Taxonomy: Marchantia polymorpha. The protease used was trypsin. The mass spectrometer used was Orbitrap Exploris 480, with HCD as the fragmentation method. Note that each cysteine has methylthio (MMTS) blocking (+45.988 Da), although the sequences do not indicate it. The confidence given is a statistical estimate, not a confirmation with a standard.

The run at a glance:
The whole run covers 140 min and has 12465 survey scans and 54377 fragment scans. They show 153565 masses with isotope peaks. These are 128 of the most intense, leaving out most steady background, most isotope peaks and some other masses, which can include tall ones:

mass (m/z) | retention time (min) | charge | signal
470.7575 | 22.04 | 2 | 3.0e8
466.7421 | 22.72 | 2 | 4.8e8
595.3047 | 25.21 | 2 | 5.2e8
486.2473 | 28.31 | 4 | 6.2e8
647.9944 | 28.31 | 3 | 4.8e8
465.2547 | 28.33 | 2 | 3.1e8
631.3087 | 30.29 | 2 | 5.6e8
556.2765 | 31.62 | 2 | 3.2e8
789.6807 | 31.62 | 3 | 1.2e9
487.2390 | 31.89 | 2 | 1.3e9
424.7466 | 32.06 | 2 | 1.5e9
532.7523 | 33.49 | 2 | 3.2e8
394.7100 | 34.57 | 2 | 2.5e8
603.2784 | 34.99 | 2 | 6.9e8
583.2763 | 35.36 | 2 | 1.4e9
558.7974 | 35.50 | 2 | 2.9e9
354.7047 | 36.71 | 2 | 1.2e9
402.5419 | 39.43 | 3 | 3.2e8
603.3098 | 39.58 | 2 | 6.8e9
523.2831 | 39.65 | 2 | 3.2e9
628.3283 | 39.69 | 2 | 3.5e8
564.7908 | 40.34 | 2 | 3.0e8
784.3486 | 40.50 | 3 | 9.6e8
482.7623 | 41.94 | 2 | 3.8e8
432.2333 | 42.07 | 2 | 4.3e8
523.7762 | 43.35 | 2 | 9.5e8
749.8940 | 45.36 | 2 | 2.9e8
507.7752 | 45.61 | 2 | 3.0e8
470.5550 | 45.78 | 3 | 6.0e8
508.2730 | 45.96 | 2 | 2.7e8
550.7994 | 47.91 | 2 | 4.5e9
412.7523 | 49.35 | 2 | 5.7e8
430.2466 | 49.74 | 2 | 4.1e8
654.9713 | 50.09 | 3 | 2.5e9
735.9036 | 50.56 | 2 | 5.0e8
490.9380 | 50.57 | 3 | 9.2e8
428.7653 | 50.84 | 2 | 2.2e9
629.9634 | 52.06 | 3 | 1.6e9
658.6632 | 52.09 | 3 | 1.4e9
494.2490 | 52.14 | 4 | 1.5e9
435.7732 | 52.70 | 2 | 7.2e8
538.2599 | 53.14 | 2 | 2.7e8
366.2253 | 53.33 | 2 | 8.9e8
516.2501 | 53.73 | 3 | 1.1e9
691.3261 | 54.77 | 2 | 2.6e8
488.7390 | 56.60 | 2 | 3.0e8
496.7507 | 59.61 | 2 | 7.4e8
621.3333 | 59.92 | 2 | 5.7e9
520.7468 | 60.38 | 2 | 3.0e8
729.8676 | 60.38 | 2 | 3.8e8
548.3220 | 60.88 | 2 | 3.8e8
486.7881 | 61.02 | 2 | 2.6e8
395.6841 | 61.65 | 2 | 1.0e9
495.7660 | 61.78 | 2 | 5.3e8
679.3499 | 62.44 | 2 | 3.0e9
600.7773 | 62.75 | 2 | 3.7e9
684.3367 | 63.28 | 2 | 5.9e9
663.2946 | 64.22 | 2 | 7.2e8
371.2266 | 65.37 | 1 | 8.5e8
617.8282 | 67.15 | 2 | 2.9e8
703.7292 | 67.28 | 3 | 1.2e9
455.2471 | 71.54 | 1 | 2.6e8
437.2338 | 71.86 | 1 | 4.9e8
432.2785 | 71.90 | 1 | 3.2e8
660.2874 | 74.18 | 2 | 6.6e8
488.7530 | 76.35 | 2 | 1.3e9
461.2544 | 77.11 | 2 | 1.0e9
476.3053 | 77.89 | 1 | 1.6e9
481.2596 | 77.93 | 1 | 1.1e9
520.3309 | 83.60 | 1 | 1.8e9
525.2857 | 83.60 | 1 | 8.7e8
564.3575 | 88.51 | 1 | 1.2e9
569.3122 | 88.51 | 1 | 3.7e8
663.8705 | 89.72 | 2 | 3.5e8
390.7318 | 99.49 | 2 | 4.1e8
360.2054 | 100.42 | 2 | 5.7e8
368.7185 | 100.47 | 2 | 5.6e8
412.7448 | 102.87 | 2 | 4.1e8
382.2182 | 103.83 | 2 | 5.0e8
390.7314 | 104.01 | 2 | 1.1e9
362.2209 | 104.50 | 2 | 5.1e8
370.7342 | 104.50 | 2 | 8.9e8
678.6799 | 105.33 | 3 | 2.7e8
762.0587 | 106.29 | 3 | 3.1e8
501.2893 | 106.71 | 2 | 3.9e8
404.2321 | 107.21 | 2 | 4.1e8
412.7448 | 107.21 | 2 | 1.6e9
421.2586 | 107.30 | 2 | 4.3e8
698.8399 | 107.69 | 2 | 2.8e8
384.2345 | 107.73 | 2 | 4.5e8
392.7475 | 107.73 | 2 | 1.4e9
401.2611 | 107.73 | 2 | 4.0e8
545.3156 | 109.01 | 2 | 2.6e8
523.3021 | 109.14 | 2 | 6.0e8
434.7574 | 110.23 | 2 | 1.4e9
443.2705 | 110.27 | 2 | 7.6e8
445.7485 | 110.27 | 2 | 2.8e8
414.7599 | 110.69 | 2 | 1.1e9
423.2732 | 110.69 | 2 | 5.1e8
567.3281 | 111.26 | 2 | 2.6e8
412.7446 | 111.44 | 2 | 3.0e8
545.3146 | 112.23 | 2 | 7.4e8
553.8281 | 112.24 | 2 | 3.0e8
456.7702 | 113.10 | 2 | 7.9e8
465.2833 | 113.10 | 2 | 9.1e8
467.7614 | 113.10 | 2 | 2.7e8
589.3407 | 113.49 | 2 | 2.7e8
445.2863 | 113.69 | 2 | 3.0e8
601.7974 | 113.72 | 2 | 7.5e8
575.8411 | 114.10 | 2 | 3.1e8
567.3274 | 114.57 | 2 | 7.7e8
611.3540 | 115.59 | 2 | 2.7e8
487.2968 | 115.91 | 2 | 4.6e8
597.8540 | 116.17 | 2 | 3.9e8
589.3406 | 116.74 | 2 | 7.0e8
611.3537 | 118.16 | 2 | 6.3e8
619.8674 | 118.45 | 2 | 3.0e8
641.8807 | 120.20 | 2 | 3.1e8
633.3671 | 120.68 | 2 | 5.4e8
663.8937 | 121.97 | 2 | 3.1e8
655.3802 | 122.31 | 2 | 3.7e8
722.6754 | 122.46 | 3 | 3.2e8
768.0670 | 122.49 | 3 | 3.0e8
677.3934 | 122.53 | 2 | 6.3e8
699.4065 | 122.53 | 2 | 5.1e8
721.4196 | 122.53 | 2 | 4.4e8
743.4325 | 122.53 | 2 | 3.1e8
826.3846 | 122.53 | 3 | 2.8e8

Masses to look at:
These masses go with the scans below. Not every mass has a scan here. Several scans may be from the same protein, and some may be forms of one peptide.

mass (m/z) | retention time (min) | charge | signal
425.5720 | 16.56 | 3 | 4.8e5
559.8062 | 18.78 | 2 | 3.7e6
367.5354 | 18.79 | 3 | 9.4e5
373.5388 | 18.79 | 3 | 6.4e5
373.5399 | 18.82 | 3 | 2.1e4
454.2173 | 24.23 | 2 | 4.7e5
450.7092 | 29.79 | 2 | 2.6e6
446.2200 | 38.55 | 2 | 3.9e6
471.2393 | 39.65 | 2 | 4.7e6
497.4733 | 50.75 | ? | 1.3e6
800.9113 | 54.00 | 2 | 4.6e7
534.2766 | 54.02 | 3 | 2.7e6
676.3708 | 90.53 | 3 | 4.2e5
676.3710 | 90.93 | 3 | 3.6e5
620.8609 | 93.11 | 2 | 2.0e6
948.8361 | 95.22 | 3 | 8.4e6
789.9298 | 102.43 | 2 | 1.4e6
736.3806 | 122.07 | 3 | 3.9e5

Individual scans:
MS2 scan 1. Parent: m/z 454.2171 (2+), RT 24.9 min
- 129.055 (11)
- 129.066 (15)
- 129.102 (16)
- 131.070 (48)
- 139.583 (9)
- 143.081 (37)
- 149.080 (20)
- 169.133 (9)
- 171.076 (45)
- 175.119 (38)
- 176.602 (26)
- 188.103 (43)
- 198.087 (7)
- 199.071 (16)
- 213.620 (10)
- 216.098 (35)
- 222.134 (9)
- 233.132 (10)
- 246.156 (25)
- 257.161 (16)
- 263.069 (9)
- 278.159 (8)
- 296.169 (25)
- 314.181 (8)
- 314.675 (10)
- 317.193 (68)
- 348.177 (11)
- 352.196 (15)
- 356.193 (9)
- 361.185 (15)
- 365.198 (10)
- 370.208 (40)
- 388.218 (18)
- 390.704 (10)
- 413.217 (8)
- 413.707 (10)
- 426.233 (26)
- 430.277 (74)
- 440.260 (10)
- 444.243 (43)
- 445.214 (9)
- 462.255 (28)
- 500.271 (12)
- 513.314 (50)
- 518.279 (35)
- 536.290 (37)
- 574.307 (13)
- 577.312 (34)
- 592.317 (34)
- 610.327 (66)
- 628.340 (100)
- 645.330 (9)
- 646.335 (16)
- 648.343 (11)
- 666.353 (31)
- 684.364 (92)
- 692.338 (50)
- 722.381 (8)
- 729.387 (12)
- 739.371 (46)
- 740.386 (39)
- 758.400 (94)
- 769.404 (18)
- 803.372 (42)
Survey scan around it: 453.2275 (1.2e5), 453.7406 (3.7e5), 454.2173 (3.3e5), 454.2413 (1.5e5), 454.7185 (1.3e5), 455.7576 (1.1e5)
Best hit: NTDM(ox)LAAR
Chance of being right: 99%
Protein: Dynamin-related protein 1E (Mp_4g10080, A0AAF6B8B5)
Explained peaks:
175.119: y1
246.156: y2
317.193: y3
430.277: y4
577.312: y5
692.338: y6
216.098: b2
513.314: y5-CH4SO
628.340: y6-CH4SO
729.387: y7-CH4SO
198.087: b2-H2O
199.071: b2-NH3
188.103: a2
445.214: p-H2O++

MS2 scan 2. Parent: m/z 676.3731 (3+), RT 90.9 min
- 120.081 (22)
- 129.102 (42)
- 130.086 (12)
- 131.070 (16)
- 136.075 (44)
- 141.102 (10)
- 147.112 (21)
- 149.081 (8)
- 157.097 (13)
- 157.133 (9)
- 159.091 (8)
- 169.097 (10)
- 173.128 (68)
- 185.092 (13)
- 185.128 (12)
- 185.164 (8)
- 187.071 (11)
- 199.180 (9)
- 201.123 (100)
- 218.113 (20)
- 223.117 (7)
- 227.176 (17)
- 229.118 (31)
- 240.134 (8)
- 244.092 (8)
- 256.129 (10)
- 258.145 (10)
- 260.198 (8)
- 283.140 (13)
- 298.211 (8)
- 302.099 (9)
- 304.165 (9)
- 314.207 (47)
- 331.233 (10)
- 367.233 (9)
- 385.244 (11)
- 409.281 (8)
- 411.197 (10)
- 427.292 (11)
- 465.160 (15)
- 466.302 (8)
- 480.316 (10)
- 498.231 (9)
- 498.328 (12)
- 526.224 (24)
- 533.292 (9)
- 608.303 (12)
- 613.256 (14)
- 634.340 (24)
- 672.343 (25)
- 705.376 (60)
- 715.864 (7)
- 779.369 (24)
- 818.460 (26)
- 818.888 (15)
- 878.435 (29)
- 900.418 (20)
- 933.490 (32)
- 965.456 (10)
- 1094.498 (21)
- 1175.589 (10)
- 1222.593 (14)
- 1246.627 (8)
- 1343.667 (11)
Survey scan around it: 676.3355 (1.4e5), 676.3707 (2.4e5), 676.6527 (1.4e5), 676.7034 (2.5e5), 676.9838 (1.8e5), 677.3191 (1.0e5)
Best hit: SIILAVSPANQDIATSDAIK
Chance of being right: 99%
Protein: Dynamin-related protein 1E (Mp_4g10080, A0AAF6B8B5)
Explained peaks:
147.112: y1
260.198: y2
331.233: y3
533.292: y5
634.340: y6
705.376: y7
818.460: y8
933.490: y9
1175.589: y11
1246.627: y12
1343.667: y13
672.343: y13++
715.864: y14++
201.123: b2
314.207: b3
427.292: b4
498.328: b5
129.102: y1-H2O
130.086: y1-NH3
258.145: y5-H2O++
409.281: b4-H2O
480.316: b5-H2O
173.128: a2
141.102: int. PA-CO
157.097: int. SP-CO
157.133: int. LA-CO
169.097: int. PA
185.092: int. SP
185.128: int. LA
187.071: int. DA
199.180: int. II-CO
227.176: int. II
229.118: int. DI
244.092: int. QD
256.129: int. SPA
283.140: int. PAN
298.211: int. ILA
411.197: int. PANQ
526.224: int. PANQD

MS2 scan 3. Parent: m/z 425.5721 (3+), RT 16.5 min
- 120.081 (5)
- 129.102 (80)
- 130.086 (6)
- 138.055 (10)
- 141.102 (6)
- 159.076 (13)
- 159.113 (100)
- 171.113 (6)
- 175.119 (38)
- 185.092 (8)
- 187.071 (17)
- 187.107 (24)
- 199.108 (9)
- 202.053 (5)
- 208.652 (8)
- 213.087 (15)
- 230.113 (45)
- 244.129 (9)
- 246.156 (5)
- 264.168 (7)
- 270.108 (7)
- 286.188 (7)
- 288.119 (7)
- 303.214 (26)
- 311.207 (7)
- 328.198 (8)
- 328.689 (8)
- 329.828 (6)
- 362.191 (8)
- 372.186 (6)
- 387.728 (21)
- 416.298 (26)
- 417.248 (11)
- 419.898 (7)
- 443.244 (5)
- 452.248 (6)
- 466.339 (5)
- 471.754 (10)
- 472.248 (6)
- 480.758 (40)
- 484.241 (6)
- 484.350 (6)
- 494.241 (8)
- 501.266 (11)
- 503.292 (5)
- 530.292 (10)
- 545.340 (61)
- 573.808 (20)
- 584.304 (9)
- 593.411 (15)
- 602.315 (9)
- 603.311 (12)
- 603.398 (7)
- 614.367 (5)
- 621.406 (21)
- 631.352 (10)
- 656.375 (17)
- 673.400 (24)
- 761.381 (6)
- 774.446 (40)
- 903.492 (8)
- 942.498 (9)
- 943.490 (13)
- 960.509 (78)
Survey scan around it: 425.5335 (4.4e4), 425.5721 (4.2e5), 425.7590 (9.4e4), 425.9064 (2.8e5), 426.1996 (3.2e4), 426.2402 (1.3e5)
Best hit: KSVGETQELKR
Chance of being right: 99%
Protein: Dynamin-related protein 1E (Mp_4g10080, A0AAF6B8B5)
Explained peaks:
175.119: y1
303.214: y2
416.298: y3
208.652: y3++
545.340: y4
673.400: y5
774.446: y6
387.728: y6++
903.492: y7
452.248: y7++
960.509: y8
480.758: y8++
530.292: y9++
573.808: y10++
501.266: b5
602.315: b6
286.188: y2-NH3
264.168: y4-H2O++
656.375: y5-NH3
328.198: y5-H2O++
328.689: y5-NH3++
443.244: y7-H2O++
942.498: y8-H2O
943.490: y8-NH3
471.754: y8-H2O++
472.248: y8-NH3++
199.108: b2-NH3
484.241: b5-NH3
584.304: b6-H2O
419.898: p-NH3+++
159.076: int. GE-CO
159.113: int. SV-CO
187.071: int. GE
187.107: int. SV
230.113: int. TQ
244.129: int. SVG
270.108: int. GET-H2O
288.119: int. GET

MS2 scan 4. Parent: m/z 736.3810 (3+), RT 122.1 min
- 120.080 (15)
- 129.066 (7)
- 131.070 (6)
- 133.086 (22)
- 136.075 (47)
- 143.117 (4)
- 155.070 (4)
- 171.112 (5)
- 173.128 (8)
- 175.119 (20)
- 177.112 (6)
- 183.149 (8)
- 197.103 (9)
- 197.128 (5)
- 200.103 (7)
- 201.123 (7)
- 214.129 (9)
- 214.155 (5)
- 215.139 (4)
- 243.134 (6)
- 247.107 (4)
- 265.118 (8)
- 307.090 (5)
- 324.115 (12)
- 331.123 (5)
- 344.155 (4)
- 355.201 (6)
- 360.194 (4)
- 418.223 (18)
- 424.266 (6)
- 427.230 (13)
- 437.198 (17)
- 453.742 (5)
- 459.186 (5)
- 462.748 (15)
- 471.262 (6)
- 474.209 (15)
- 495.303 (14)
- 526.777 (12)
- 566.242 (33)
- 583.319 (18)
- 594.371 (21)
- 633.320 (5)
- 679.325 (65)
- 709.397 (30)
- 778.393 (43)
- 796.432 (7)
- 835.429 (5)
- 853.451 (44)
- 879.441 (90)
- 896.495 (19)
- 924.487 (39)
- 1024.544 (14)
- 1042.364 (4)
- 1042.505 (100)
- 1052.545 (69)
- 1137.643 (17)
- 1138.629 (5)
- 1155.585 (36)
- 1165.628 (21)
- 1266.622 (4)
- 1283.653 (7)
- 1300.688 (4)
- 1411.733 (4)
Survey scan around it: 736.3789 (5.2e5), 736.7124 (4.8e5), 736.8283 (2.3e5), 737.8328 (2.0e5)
Best hit: GRPIAVDSGAQLYTVLELCR
Chance of being right: 99%
Protein: Dynamin-related protein 1E (Mp_4g10080, A0AAF6B8B5)
Explained peaks:
175.119: y1
324.115: y2
437.198: y3
566.242: y4
679.325: y5
778.393: y6
879.441: y7
1042.505: y8
1155.585: y9
1283.653: y10
214.129: b2
424.266: b4
495.303: b5
594.371: b6
709.397: b7
355.201: b7++
796.432: b8
853.451: b9
427.230: b9++
924.487: b10
462.748: b10++
1052.545: b11
526.777: b11++
1165.628: b12
583.319: b12++
307.090: y2-NH3
1266.622: y10-NH3
633.320: y10-H2O++
197.103: b2-NH3
418.223: b9-H2O++
453.742: b10-H2O++
896.495: a10
1024.544: a11
129.066: int. GA
143.117: int. AV-CO
171.112: int. AV
173.128: int. TV-CO
200.103: int. AQ
201.123: int. TV
215.139: int. LE-CO
243.134: int. LE
247.107: int. YT-H2O
265.118: int. YT
331.123: int. DSGA
344.155: int. SGAQ
136.075: Y immonium

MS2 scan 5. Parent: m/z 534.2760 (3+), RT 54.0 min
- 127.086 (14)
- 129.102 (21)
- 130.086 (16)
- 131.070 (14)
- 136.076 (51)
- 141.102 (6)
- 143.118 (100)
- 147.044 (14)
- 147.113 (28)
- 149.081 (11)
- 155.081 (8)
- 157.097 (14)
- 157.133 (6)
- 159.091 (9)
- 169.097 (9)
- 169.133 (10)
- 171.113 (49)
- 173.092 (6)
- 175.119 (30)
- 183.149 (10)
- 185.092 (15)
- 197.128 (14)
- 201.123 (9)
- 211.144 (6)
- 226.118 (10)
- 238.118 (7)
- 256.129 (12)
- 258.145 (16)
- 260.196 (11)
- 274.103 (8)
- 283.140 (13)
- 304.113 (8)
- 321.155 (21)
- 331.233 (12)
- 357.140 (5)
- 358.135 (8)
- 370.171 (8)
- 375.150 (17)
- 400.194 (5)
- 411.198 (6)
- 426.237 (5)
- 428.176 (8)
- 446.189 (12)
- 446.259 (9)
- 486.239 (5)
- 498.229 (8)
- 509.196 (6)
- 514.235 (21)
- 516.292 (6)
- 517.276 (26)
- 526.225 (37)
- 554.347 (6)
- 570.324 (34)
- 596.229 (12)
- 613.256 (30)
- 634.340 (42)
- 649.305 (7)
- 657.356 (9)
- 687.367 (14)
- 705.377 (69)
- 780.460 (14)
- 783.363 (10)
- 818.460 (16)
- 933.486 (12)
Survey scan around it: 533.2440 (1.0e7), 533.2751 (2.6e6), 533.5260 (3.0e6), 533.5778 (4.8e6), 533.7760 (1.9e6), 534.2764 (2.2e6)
Compared with scan 2, the neutral mass is about 426.29 Da lighter. Recurring here: that scan's y1, y2, y3, y6, y7, y8 and y9.
Best hit: AVSPANQDIATSDAIK
Chance of being right: 99%
Protein: Dynamin-related protein 1E (Mp_4g10080, A0AAF6B8B5)
Explained peaks:
147.113: y1
260.196: y2
331.233: y3
446.259: y4
634.340: y6
705.377: y7
818.460: y8
933.486: y9
171.113: b2
258.145: b3
426.237: b5
783.363: b8
129.102: y1-H2O
130.086: y1-NH3
687.367: y7-H2O
143.118: a2
238.118: int. SPA-H2O
256.129: int. SPA
274.103: int. SDA
283.140: int. PAN
304.113: int. TSD
358.135: int. NQD
370.171: int. SPAN
375.150: int. ATSD
411.198: int. PANQ
526.225: int. PANQD

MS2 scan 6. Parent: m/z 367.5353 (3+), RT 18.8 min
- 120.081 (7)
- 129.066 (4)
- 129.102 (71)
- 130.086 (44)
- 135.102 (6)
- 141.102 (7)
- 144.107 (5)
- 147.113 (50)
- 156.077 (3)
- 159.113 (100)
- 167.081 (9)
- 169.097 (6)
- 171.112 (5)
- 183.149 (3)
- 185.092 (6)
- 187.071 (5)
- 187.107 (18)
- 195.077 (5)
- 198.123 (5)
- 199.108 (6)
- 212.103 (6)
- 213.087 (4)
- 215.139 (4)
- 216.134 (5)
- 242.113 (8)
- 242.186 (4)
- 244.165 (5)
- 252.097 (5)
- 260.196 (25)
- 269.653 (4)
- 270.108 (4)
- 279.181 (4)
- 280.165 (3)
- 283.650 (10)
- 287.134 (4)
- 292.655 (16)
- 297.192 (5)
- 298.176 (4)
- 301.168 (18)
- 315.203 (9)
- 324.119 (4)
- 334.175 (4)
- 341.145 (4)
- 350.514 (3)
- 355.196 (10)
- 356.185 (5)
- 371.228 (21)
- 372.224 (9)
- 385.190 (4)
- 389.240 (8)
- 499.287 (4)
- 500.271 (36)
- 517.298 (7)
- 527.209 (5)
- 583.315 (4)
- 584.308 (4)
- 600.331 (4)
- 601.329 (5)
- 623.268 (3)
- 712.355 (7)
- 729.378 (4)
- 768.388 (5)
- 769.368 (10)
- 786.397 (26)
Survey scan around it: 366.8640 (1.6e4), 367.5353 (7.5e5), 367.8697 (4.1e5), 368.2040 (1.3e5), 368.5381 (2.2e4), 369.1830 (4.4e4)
Against scan 3, the neutral mass is about 174.11 Da lighter. Shifted by that mass: scan 3's y6 to 600.331 (y5 here), y7 to 729.378 (y6 here), y8 to 786.397 (y7 here).
Best hit: KSVGET(-h2o)QELK
Chance of being right: 75%
Close rivals: KSVGE(-h2o)TQELK (confidence 15%)
Protein: Dynamin-related protein 1E (Mp_4g10080, A0AAF6B8B5)
Explained peaks (first sequence):
147.113: y1
260.196: y2
389.240: y3
517.298: y4
600.331: y5
729.378: y6
786.397: y7
216.134: b2
315.203: b3
372.224: b4
584.308: b6
292.655: b6++
712.355: b7
129.102: y1-H2O
130.086: y1-NH3
242.186: y2-H2O
371.228: y3-H2O
499.287: y4-H2O
500.271: y4-NH3
356.185: y6-H2O++
768.388: y7-H2O
769.368: y7-NH3
385.190: y7-NH3++
198.123: b2-H2O
199.108: b2-NH3
297.192: b3-H2O
298.176: b3-NH3
355.196: b4-NH3
283.650: b6-H2O++
159.113: int. SV-CO
169.097: int. SV-H2O
185.092: int. ET(-h2o)-CO
187.071: int. GE
187.107: int. SV
195.077: int. ET(-h2o)-H2O
212.103: int. T(-h2o)Q
213.087: int. ET(-h2o)
252.097: int. GET(-h2o)-H2O
270.108: int. GET(-h2o)
341.145: int. ET(-h2o)Q

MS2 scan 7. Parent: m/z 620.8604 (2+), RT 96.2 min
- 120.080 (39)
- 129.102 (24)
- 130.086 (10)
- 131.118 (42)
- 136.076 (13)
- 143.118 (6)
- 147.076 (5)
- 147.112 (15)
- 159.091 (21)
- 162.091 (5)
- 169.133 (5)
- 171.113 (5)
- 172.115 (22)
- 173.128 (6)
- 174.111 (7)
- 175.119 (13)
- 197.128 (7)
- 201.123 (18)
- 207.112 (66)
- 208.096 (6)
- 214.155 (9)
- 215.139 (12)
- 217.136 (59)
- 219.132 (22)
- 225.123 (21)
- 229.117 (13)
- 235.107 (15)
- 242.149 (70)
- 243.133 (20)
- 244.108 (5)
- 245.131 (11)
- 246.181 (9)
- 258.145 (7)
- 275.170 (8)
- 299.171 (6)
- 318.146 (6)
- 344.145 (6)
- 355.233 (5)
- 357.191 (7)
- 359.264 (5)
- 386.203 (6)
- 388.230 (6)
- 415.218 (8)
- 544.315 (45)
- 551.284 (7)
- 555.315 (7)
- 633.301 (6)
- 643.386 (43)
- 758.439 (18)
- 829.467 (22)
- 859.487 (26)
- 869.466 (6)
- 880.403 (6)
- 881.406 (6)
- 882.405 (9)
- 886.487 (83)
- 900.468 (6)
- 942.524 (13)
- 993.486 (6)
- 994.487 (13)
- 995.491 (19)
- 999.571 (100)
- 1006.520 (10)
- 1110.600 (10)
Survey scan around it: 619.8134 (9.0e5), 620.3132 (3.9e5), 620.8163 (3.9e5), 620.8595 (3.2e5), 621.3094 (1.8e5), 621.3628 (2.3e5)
Best hit: LQLGWVGVVNR
Chance of being right: 99%
Protein: Dynamin-related protein 1E (Mp_4g10080, A0AAF6B8B5)
Explained peaks:
175.119: y1
388.230: y3
544.315: y5
643.386: y6
829.467: y7
886.487: y8
999.571: y9
242.149: b2
355.233: b3
869.466: y8-NH3
1110.600: y10-NH3
225.123: b2-NH3
214.155: a2
143.118: int. LG-CO
171.113: int. LG
244.108: int. GW
299.171: int. QLG
357.191: int. LGW
159.091: W immonium

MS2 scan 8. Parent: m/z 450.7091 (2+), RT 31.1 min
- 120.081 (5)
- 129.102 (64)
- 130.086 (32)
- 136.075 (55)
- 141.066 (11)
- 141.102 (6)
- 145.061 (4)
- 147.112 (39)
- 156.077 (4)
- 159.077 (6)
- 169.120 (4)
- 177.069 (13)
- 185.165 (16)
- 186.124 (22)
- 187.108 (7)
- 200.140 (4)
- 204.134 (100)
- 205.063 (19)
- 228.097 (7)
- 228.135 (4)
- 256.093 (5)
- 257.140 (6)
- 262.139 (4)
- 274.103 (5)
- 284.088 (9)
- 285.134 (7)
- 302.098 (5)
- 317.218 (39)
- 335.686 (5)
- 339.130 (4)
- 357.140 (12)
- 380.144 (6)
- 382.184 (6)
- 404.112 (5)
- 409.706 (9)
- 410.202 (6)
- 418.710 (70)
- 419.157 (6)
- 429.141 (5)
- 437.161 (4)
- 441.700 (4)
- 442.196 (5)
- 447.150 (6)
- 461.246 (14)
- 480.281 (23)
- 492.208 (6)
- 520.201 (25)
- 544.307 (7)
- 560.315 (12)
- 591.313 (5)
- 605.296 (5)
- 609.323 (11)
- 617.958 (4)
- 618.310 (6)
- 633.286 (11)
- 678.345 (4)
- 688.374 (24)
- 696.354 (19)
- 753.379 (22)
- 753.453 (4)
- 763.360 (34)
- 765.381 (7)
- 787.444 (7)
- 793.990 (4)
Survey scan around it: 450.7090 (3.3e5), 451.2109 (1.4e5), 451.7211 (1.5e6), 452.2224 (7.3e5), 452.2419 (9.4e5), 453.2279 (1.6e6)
Best hit: M(ox)GSEYLGK
Chance of being right: 99%
Protein: Dynamin-related protein 1E (Mp_4g10080, A0AAF6B8B5)
Explained peaks:
147.112: y1
204.134: y2
317.218: y3
480.281: y4
609.323: y5
696.354: y6
753.379: y7
205.063: b2
129.102: y1-H2O
130.086: y1-NH3
186.124: y2-H2O
187.108: y2-NH3
591.313: y5-H2O
678.345: y6-H2O
141.066: b2-CH4SO
228.097: b3-CH4SO
357.140: b4-CH4SO
520.201: b5-CH4SO
633.286: b6-CH4SO
177.069: a2
418.710: p-CH4SO++
441.700: p-H2O++
442.196: p-NH3++
145.061: int. GS
256.093: int. GSE-H2O
274.103: int. GSE
380.144: int. SEY
136.075: Y immonium
Probable co-eluting peptide: IVQVSAGAR, 2+, precursor 450.77. Ions: y5 461.246, y6 560.315, y7 688.374, y8 787.444

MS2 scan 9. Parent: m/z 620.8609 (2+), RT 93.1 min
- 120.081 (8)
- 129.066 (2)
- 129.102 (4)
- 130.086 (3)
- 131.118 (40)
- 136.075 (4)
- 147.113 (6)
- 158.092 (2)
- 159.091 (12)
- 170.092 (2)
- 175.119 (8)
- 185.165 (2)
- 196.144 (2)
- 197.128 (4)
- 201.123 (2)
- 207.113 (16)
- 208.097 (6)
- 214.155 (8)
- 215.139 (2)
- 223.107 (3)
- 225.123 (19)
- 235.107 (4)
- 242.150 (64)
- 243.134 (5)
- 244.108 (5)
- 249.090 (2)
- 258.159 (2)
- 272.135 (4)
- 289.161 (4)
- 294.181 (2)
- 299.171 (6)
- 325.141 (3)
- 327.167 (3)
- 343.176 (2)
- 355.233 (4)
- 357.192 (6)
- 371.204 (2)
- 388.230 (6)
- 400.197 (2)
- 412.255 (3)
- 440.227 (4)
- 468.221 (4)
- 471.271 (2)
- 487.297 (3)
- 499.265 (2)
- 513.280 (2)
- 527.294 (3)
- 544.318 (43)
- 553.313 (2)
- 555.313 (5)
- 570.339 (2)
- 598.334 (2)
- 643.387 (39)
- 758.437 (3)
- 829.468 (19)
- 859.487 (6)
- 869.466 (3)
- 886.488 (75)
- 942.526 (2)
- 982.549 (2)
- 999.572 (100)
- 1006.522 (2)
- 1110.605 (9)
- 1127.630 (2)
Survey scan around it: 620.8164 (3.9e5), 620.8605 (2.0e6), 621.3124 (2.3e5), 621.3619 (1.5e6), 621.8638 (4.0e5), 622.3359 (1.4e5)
The same precursor as scan 7, but 3 min earlier. Recurring here: scan 7's b3, y1, y3, y5, y6, y7, y8 and y9.
Best hit: LQLGWVGVVNR
Chance of being right: 99%
Protein: Dynamin-related protein 1E (Mp_4g10080, A0AAF6B8B5)
Explained peaks:
175.119: y1
289.161: y2
388.230: y3
487.297: y4
544.318: y5
643.387: y6
829.468: y7
886.488: y8
999.572: y9
1127.630: y10
242.150: b2
355.233: b3
412.255: b4
598.334: b5
158.092: y1-NH3
272.135: y2-NH3
371.204: y3-NH3
527.294: y5-NH3
869.466: y8-NH3
982.549: y9-NH3
1110.605: y10-NH3
225.123: b2-NH3
214.155: a2
570.339: a5
244.108: int. GW
299.171: int. QLG
343.176: int. GWV
357.192: int. LGW
400.197: int. GWVG
159.091: W immonium

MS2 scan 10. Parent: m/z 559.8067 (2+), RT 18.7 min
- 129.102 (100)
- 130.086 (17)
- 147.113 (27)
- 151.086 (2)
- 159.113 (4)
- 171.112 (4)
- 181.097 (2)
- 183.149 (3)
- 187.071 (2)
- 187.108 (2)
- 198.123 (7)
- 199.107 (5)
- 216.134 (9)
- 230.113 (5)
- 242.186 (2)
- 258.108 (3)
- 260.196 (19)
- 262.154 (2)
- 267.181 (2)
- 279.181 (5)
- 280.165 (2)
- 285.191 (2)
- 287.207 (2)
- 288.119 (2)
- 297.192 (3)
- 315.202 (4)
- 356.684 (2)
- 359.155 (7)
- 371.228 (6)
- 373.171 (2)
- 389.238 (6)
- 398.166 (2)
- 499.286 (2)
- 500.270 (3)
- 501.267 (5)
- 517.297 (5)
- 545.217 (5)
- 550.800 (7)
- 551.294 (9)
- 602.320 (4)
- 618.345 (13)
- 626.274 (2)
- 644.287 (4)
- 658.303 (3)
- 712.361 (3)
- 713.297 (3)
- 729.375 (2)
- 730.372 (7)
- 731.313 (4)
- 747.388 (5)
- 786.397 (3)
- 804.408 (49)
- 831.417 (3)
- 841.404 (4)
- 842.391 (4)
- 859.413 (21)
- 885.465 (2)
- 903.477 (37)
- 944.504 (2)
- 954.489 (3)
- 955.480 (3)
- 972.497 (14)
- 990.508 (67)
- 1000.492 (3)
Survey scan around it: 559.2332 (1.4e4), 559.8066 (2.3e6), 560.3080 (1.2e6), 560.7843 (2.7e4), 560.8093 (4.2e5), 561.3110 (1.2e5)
Relative to scan 3, the neutral mass is about 156.10 Da lighter. The peaks in common include scan 3's b5. Shifted by that mass: scan 3's y2 to 147.113 (y1 here), y3 to 260.196 (y2 here), y4 to 389.238 (y3 here), y5 to 517.297 (y4 here), y6 to 618.345 (y5 here).
Best hit: KSVGETQELK
Chance of being right: 99%
Protein: Dynamin-related protein 1E (Mp_4g10080, A0AAF6B8B5)
Explained peaks:
147.113: y1
260.196: y2
389.238: y3
517.297: y4
618.345: y5
747.388: y6
804.408: y7
903.477: y8
990.508: y9
216.134: b2
315.202: b3
501.267: b5
730.372: b7
859.413: b8
972.497: b9
129.102: y1-H2O
130.086: y1-NH3
242.186: y2-H2O
371.228: y3-H2O
499.286: y4-H2O
500.270: y4-NH3
729.375: y6-H2O
786.397: y7-H2O
885.465: y8-H2O
198.123: b2-H2O
199.107: b2-NH3
297.192: b3-H2O
712.361: b7-H2O
356.684: b7-H2O++
841.404: b8-H2O
842.391: b8-NH3
954.489: b9-H2O
955.480: b9-NH3
287.207: a3
831.417: a8
944.504: a9
550.800: p-H2O++
551.294: p-NH3++
159.113: int. SV-CO
187.071: int. GE
187.108: int. SV
230.113: int. TQ
258.108: int. QE
288.119: int. GET
359.155: int. ETQ
373.171: int. SVGE

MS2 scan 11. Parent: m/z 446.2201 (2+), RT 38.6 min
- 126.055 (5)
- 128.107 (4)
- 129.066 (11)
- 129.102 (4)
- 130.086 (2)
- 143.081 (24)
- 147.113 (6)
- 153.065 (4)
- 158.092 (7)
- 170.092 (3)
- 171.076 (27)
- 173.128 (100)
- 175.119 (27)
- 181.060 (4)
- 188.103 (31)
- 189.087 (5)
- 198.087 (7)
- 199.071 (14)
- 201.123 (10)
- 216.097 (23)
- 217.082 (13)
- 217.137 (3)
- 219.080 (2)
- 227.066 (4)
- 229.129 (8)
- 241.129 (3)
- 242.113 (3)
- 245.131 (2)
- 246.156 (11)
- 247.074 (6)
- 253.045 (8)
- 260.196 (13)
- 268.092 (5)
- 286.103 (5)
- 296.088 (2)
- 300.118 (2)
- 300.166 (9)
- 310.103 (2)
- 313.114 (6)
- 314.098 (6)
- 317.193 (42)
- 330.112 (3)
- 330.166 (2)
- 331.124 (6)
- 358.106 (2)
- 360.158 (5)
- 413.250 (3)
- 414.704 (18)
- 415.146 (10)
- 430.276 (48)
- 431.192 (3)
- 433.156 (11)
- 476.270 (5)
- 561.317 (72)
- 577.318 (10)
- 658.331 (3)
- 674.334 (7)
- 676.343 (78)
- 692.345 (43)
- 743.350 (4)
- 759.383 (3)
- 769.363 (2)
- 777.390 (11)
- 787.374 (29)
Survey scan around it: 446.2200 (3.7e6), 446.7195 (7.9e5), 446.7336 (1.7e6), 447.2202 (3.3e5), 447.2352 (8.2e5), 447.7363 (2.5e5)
Against scan 1, the neutral mass is about 15.99 Da lighter. The peaks in common include that scan's b2, y1, y2, y3 and y4. Shifted by that mass: scan 1's y5 to 561.317, y6 to 676.343.
Best hit: NTDMLAAR
Chance of being right: 99%
Protein: Dynamin-related protein 1E (Mp_4g10080, A0AAF6B8B5)
Explained peaks:
175.119: y1
246.156: y2
317.193: y3
430.276: y4
561.317: y5
676.343: y6
777.390: y7
216.097: b2
331.124: b3
158.092: y1-NH3
229.129: y2-NH3
300.166: y3-NH3
413.250: y4-NH3
658.331: y6-H2O
330.166: y6-NH3++
759.383: y7-H2O
198.087: b2-H2O
199.071: b2-NH3
313.114: b3-H2O
314.098: b3-NH3
188.103: a2
143.081: int. AA
189.087: int. TD-CO
217.082: int. TD
217.137: int. ML-CO
219.080: int. DM-CO
245.131: int. ML
247.074: int. DM
360.158: int. DML
431.192: int. DMLA

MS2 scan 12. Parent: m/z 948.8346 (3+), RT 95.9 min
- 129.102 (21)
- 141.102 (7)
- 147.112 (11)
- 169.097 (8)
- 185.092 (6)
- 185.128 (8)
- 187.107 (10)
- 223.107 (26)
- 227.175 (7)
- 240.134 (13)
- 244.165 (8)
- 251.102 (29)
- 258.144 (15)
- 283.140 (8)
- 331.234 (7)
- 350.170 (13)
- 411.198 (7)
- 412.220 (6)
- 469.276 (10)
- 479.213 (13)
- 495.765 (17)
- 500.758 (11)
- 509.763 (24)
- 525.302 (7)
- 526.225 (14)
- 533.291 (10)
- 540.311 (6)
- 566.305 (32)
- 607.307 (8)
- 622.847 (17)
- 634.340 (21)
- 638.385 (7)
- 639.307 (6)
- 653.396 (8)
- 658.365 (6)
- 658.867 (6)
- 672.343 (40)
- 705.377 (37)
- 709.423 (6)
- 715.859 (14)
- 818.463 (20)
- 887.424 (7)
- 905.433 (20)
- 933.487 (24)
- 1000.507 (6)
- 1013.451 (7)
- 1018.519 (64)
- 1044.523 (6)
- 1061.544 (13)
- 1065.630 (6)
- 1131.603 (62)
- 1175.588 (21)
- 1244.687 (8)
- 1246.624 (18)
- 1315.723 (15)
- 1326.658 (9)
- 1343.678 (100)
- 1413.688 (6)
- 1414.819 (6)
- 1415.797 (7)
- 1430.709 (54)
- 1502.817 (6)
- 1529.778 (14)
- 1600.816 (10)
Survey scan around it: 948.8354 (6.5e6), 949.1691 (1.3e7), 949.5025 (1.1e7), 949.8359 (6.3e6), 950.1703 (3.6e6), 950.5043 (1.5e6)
Relative to scan 2, this peptide measures about 817.38 Da heavier. The peaks in common include scan 2's y7, y8, y9, y11, y12, y13, y13++ and y14++. Moved by the same mass: scan 2's b2 to 1018.519 (b9 here), b3 to 1131.603 (b10 here), b4 to 1244.687 (b11 here), b5 to 1315.723 (b12 here).
Best hit: SYVEKPNSIILAVSPANQDIATSDAIK
Chance of being right: 99%
Protein: Dynamin-related protein 1E (Mp_4g10080, A0AAF6B8B5)
Explained peaks:
147.112: y1
331.234: y3
533.291: y5
634.340: y6
705.377: y7
818.463: y8
933.487: y9
1061.544: y10
1175.588: y11
1246.624: y12
1343.678: y13
672.343: y13++
1430.709: y14
715.859: y14++
1529.778: y15
1600.816: y16
251.102: b2
350.170: b3
479.213: b4
607.307: b5
905.433: b8
1018.519: b9
509.763: b9++
1131.603: b10
566.305: b10++
1244.687: b11
622.847: b11++
1315.723: b12
658.365: b12++
129.102: y1-H2O
258.144: y5-H2O++
1044.523: y10-NH3
1326.658: y13-NH3
1413.688: y14-NH3
887.424: b8-H2O
1000.507: b9-H2O
500.758: b9-H2O++
223.107: a2
141.102: int. PA-CO
169.097: int. PA
185.092: int. SP
185.128: int. LA
187.107: int. VS
227.175: int. II
283.140: int. PAN
411.198: int. PANQ
412.220: int. PNSI
525.302: int. PNSII
526.225: int. PANQD
638.385: int. PNSIIL
639.307: int. PANQDI
658.867: b12++ 13C

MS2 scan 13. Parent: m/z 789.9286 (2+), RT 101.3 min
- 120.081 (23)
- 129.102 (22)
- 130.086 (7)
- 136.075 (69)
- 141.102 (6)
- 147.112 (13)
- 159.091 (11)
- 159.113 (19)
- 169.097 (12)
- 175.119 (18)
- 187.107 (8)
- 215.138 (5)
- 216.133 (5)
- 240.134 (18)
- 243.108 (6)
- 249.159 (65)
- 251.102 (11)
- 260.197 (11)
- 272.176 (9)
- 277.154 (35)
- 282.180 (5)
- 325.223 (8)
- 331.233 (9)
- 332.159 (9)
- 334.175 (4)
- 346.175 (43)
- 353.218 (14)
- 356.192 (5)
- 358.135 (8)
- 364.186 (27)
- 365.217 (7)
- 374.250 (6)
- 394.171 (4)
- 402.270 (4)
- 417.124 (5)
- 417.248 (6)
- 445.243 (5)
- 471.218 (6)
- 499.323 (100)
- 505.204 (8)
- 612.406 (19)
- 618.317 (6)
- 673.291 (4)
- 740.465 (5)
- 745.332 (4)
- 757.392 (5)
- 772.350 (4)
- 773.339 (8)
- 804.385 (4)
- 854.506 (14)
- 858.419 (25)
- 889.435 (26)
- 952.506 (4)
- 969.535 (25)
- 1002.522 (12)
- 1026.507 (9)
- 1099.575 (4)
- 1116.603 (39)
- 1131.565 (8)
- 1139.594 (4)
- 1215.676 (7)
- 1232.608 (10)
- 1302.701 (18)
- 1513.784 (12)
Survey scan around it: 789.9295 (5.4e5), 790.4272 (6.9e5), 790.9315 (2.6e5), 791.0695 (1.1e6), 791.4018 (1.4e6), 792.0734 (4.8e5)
Best hit: IYSVFDNQLPAALK
Chance of being right: 99%
Protein: Dynamin-related protein 1E (Mp_4g10080, A0AAF6B8B5)
Explained peaks:
147.112: y1
260.197: y2
331.233: y3
402.270: y4
499.323: y5
612.406: y6
740.465: y7
854.506: y8
969.535: y9
1116.603: y10
1215.676: y11
1302.701: y12
277.154: b2
364.186: b3
129.102: y1-H2O
130.086: y1-NH3
952.506: y9-NH3
1099.575: y10-NH3
346.175: b3-H2O
445.243: b4-H2O
249.159: a2
141.102: int. PA-CO
159.113: int. SV-CO
169.097: int. PA
187.107: int. SV
240.134: int. PAA
243.108: int. NQ
251.102: int. YS
282.180: int. LPA
334.175: int. SVF
353.218: int. LPAA
356.192: int. NQL
358.135: int. DNQ
471.218: int. DNQL
505.204: int. FDNQ
120.081: F immonium
136.075: Y immonium

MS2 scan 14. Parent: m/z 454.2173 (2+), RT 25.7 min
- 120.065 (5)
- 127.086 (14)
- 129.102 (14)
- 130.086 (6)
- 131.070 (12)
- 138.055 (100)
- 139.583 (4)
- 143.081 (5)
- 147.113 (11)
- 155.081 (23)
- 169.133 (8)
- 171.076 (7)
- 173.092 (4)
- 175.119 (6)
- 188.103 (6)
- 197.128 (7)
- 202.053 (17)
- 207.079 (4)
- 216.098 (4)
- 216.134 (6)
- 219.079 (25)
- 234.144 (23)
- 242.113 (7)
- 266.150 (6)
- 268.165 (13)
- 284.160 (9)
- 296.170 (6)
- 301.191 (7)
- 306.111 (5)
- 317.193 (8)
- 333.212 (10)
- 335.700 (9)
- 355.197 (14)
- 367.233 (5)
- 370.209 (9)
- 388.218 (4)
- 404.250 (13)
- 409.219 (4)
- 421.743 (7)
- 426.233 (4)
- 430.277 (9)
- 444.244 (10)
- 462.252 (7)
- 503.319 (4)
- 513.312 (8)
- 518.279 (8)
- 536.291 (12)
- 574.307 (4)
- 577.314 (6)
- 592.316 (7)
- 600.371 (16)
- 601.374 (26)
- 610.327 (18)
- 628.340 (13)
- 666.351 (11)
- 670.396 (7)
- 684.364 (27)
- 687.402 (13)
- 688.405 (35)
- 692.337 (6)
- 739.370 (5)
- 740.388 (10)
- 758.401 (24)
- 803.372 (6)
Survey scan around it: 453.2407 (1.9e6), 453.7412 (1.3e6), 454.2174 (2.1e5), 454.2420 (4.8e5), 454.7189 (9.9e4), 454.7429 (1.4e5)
Same precursor as scan 1. Recurring here: scan 1's b2, y1, y3, y4, y5 and y6.
Best hit: NTDM(ox)LAAR
Chance of being right: 90%
Protein: Dynamin-related protein 1E (Mp_4g10080, A0AAF6B8B5)
Explained peaks:
175.119: y1
317.193: y3
430.277: y4
577.314: y5
692.337: y6
216.098: b2
513.312: y5-CH4SO
628.340: y6-CH4SO
188.103: a2
Probable co-eluting peptide: AM(ox)SPVAVSK, 2+, precursor 453.24. Ions: y1 147.113, b2 219.079, y2 234.144, b3 306.111, y3 333.212, y4 404.250, y5 503.319, y6 600.371, y7 687.402

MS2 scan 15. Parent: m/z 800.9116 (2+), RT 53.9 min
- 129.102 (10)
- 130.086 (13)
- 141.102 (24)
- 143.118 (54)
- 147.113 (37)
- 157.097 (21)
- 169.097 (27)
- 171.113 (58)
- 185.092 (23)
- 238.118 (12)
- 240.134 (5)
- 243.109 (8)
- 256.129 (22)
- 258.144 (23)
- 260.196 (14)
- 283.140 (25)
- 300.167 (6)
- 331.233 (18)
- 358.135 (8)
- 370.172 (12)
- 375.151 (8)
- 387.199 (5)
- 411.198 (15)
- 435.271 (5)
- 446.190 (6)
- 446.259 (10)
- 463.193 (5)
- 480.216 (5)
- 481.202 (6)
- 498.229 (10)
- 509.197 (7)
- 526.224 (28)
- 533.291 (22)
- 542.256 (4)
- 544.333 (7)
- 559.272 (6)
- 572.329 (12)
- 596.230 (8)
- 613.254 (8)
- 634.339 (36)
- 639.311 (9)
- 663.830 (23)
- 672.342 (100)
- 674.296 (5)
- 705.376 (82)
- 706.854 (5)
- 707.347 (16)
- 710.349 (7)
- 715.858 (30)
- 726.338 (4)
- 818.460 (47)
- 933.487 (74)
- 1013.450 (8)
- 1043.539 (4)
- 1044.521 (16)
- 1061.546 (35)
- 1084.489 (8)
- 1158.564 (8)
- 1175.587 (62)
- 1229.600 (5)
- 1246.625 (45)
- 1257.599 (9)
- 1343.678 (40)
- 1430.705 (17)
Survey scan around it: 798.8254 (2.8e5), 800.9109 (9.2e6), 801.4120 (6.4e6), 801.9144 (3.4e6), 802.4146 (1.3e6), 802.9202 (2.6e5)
Same neutral mass as scan 5, at another charge and at about the same time. Shared peaks include scan 5's y1, y2, y3, y4, y6, y7, y8 and y9.
Best hit: AVSPANQDIATSDAIK
Chance of being right: 99%
Protein: Dynamin-related protein 1E (Mp_4g10080, A0AAF6B8B5)
Explained peaks:
147.113: y1
260.196: y2
331.233: y3
446.259: y4
533.291: y5
634.339: y6
705.376: y7
818.460: y8
933.487: y9
1061.546: y10
1175.587: y11
1246.625: y12
1343.678: y13
672.342: y13++
1430.705: y14
715.858: y14++
171.113: b2
258.144: b3
129.102: y1-H2O
130.086: y1-NH3
1043.539: y10-H2O
1044.521: y10-NH3
1158.564: y11-NH3
1229.600: y12-NH3
663.830: y13-NH3++
706.854: y14-H2O++
707.347: y14-NH3++
240.134: b3-H2O
143.118: a2
141.102: int. PA-CO
157.097: int. SP-CO
169.097: int. PA
185.092: int. SP
238.118: int. SPA-H2O
243.109: int. NQ
256.129: int. SPA
283.140: int. PAN
358.135: int. NQD
370.172: int. SPAN
375.151: int. ATSD
411.198: int. PANQ
526.224: int. PANQD
639.311: int. PANQDI

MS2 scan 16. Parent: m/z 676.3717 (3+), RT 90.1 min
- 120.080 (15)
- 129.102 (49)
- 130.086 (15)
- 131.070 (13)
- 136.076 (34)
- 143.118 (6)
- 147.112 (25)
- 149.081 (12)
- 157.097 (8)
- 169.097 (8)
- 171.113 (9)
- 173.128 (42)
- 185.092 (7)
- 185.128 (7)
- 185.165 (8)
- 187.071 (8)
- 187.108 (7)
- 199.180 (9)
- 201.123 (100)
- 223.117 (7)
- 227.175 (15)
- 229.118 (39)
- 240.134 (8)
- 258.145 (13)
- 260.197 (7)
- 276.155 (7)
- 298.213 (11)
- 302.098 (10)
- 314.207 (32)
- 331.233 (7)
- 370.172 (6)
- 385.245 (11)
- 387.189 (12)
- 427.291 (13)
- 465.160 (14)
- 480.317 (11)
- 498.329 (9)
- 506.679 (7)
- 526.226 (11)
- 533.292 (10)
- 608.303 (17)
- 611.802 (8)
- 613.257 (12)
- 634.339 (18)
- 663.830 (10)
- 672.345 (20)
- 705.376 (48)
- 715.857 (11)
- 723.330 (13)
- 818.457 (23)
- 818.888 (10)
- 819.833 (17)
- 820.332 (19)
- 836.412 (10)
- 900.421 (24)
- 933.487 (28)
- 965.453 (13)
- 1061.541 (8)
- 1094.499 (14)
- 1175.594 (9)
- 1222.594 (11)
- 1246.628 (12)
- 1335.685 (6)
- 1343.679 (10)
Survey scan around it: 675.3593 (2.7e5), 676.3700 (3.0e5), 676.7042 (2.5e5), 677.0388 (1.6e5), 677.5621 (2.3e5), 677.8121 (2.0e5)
The same precursor as scan 2. Recurring here: that scan's y7, y8, y9, y11, y12, y13, y13++ and y14++.
Best hit: SIILAVSPANQDIATSDAIK
Chance of being right: 99%
Protein: Dynamin-related protein 1E (Mp_4g10080, A0AAF6B8B5)
Explained peaks:
147.112: y1
260.197: y2
331.233: y3
533.292: y5
634.339: y6
705.376: y7
818.457: y8
933.487: y9
1061.541: y10
1175.594: y11
1246.628: y12
1343.679: y13
672.345: y13++
715.857: y14++
201.123: b2
314.207: b3
427.291: b4
498.329: b5
129.102: y1-H2O
130.086: y1-NH3
258.145: y5-H2O++
663.830: y13-NH3++
480.317: b5-H2O
173.128: a2
143.118: int. AV-CO
157.097: int. SP-CO
169.097: int. PA
171.113: int. AV
185.092: int. SP
185.128: int. LA
187.071: int. DA
187.108: int. VS
199.180: int. II-CO
227.175: int. II
229.118: int. DI
298.213: int. ILA
370.172: int. SPAN
387.189: int. SDAI
526.226: int. PANQD

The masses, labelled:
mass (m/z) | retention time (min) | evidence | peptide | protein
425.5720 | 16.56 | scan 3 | KSVGETQELKR | Dynamin-related protein 1E (A0AAF6B8B5)
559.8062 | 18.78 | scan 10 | KSVGETQELK | Dynamin-related protein 1E (A0AAF6B8B5)
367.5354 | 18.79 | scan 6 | KSVGET(-h2o)QELK (site uncertain) | Dynamin-related protein 1E (A0AAF6B8B5)
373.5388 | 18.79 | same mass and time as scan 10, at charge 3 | KSVGETQELK | Dynamin-related protein 1E (A0AAF6B8B5)
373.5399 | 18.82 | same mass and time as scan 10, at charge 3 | KSVGETQELK | Dynamin-related protein 1E (A0AAF6B8B5)
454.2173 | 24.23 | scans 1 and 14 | NTDM(ox)LAAR | Dynamin-related protein 1E (A0AAF6B8B5)
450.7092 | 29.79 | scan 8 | M(ox)GSEYLGK | Dynamin-related protein 1E (A0AAF6B8B5)
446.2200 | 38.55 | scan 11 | NTDMLAAR | Dynamin-related protein 1E (A0AAF6B8B5)
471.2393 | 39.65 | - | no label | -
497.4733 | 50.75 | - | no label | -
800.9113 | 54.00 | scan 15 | AVSPANQDIATSDAIK | Dynamin-related protein 1E (A0AAF6B8B5)
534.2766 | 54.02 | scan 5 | AVSPANQDIATSDAIK | Dynamin-related protein 1E (A0AAF6B8B5)
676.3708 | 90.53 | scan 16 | SIILAVSPANQDIATSDAIK | Dynamin-related protein 1E (A0AAF6B8B5)
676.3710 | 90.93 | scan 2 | SIILAVSPANQDIATSDAIK | Dynamin-related protein 1E (A0AAF6B8B5)
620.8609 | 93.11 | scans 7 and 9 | LQLGWVGVVNR | Dynamin-related protein 1E (A0AAF6B8B5)
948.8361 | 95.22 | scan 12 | SYVEKPNSIILAVSPANQDIATSDAIK | Dynamin-related protein 1E (A0AAF6B8B5)
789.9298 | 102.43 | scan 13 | IYSVFDNQLPAALK | Dynamin-related protein 1E (A0AAF6B8B5)
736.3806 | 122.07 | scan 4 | GRPIAVDSGAQLYTVLELCR | Dynamin-related protein 1E (A0AAF6B8B5)

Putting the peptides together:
- Scans 1, 2, 3, 4, 5, 6, 7, 8, 9, 10, 11, 12, 13, 14, 15 and 16: 10 peptides of Dynamin-related protein 1E (Mp_4g10080, A0AAF6B8B5). These scans cover residues 167-193, 232-242, 250-257, 277-284, 320-339, 359-372 and 438-448 of its 646 residues.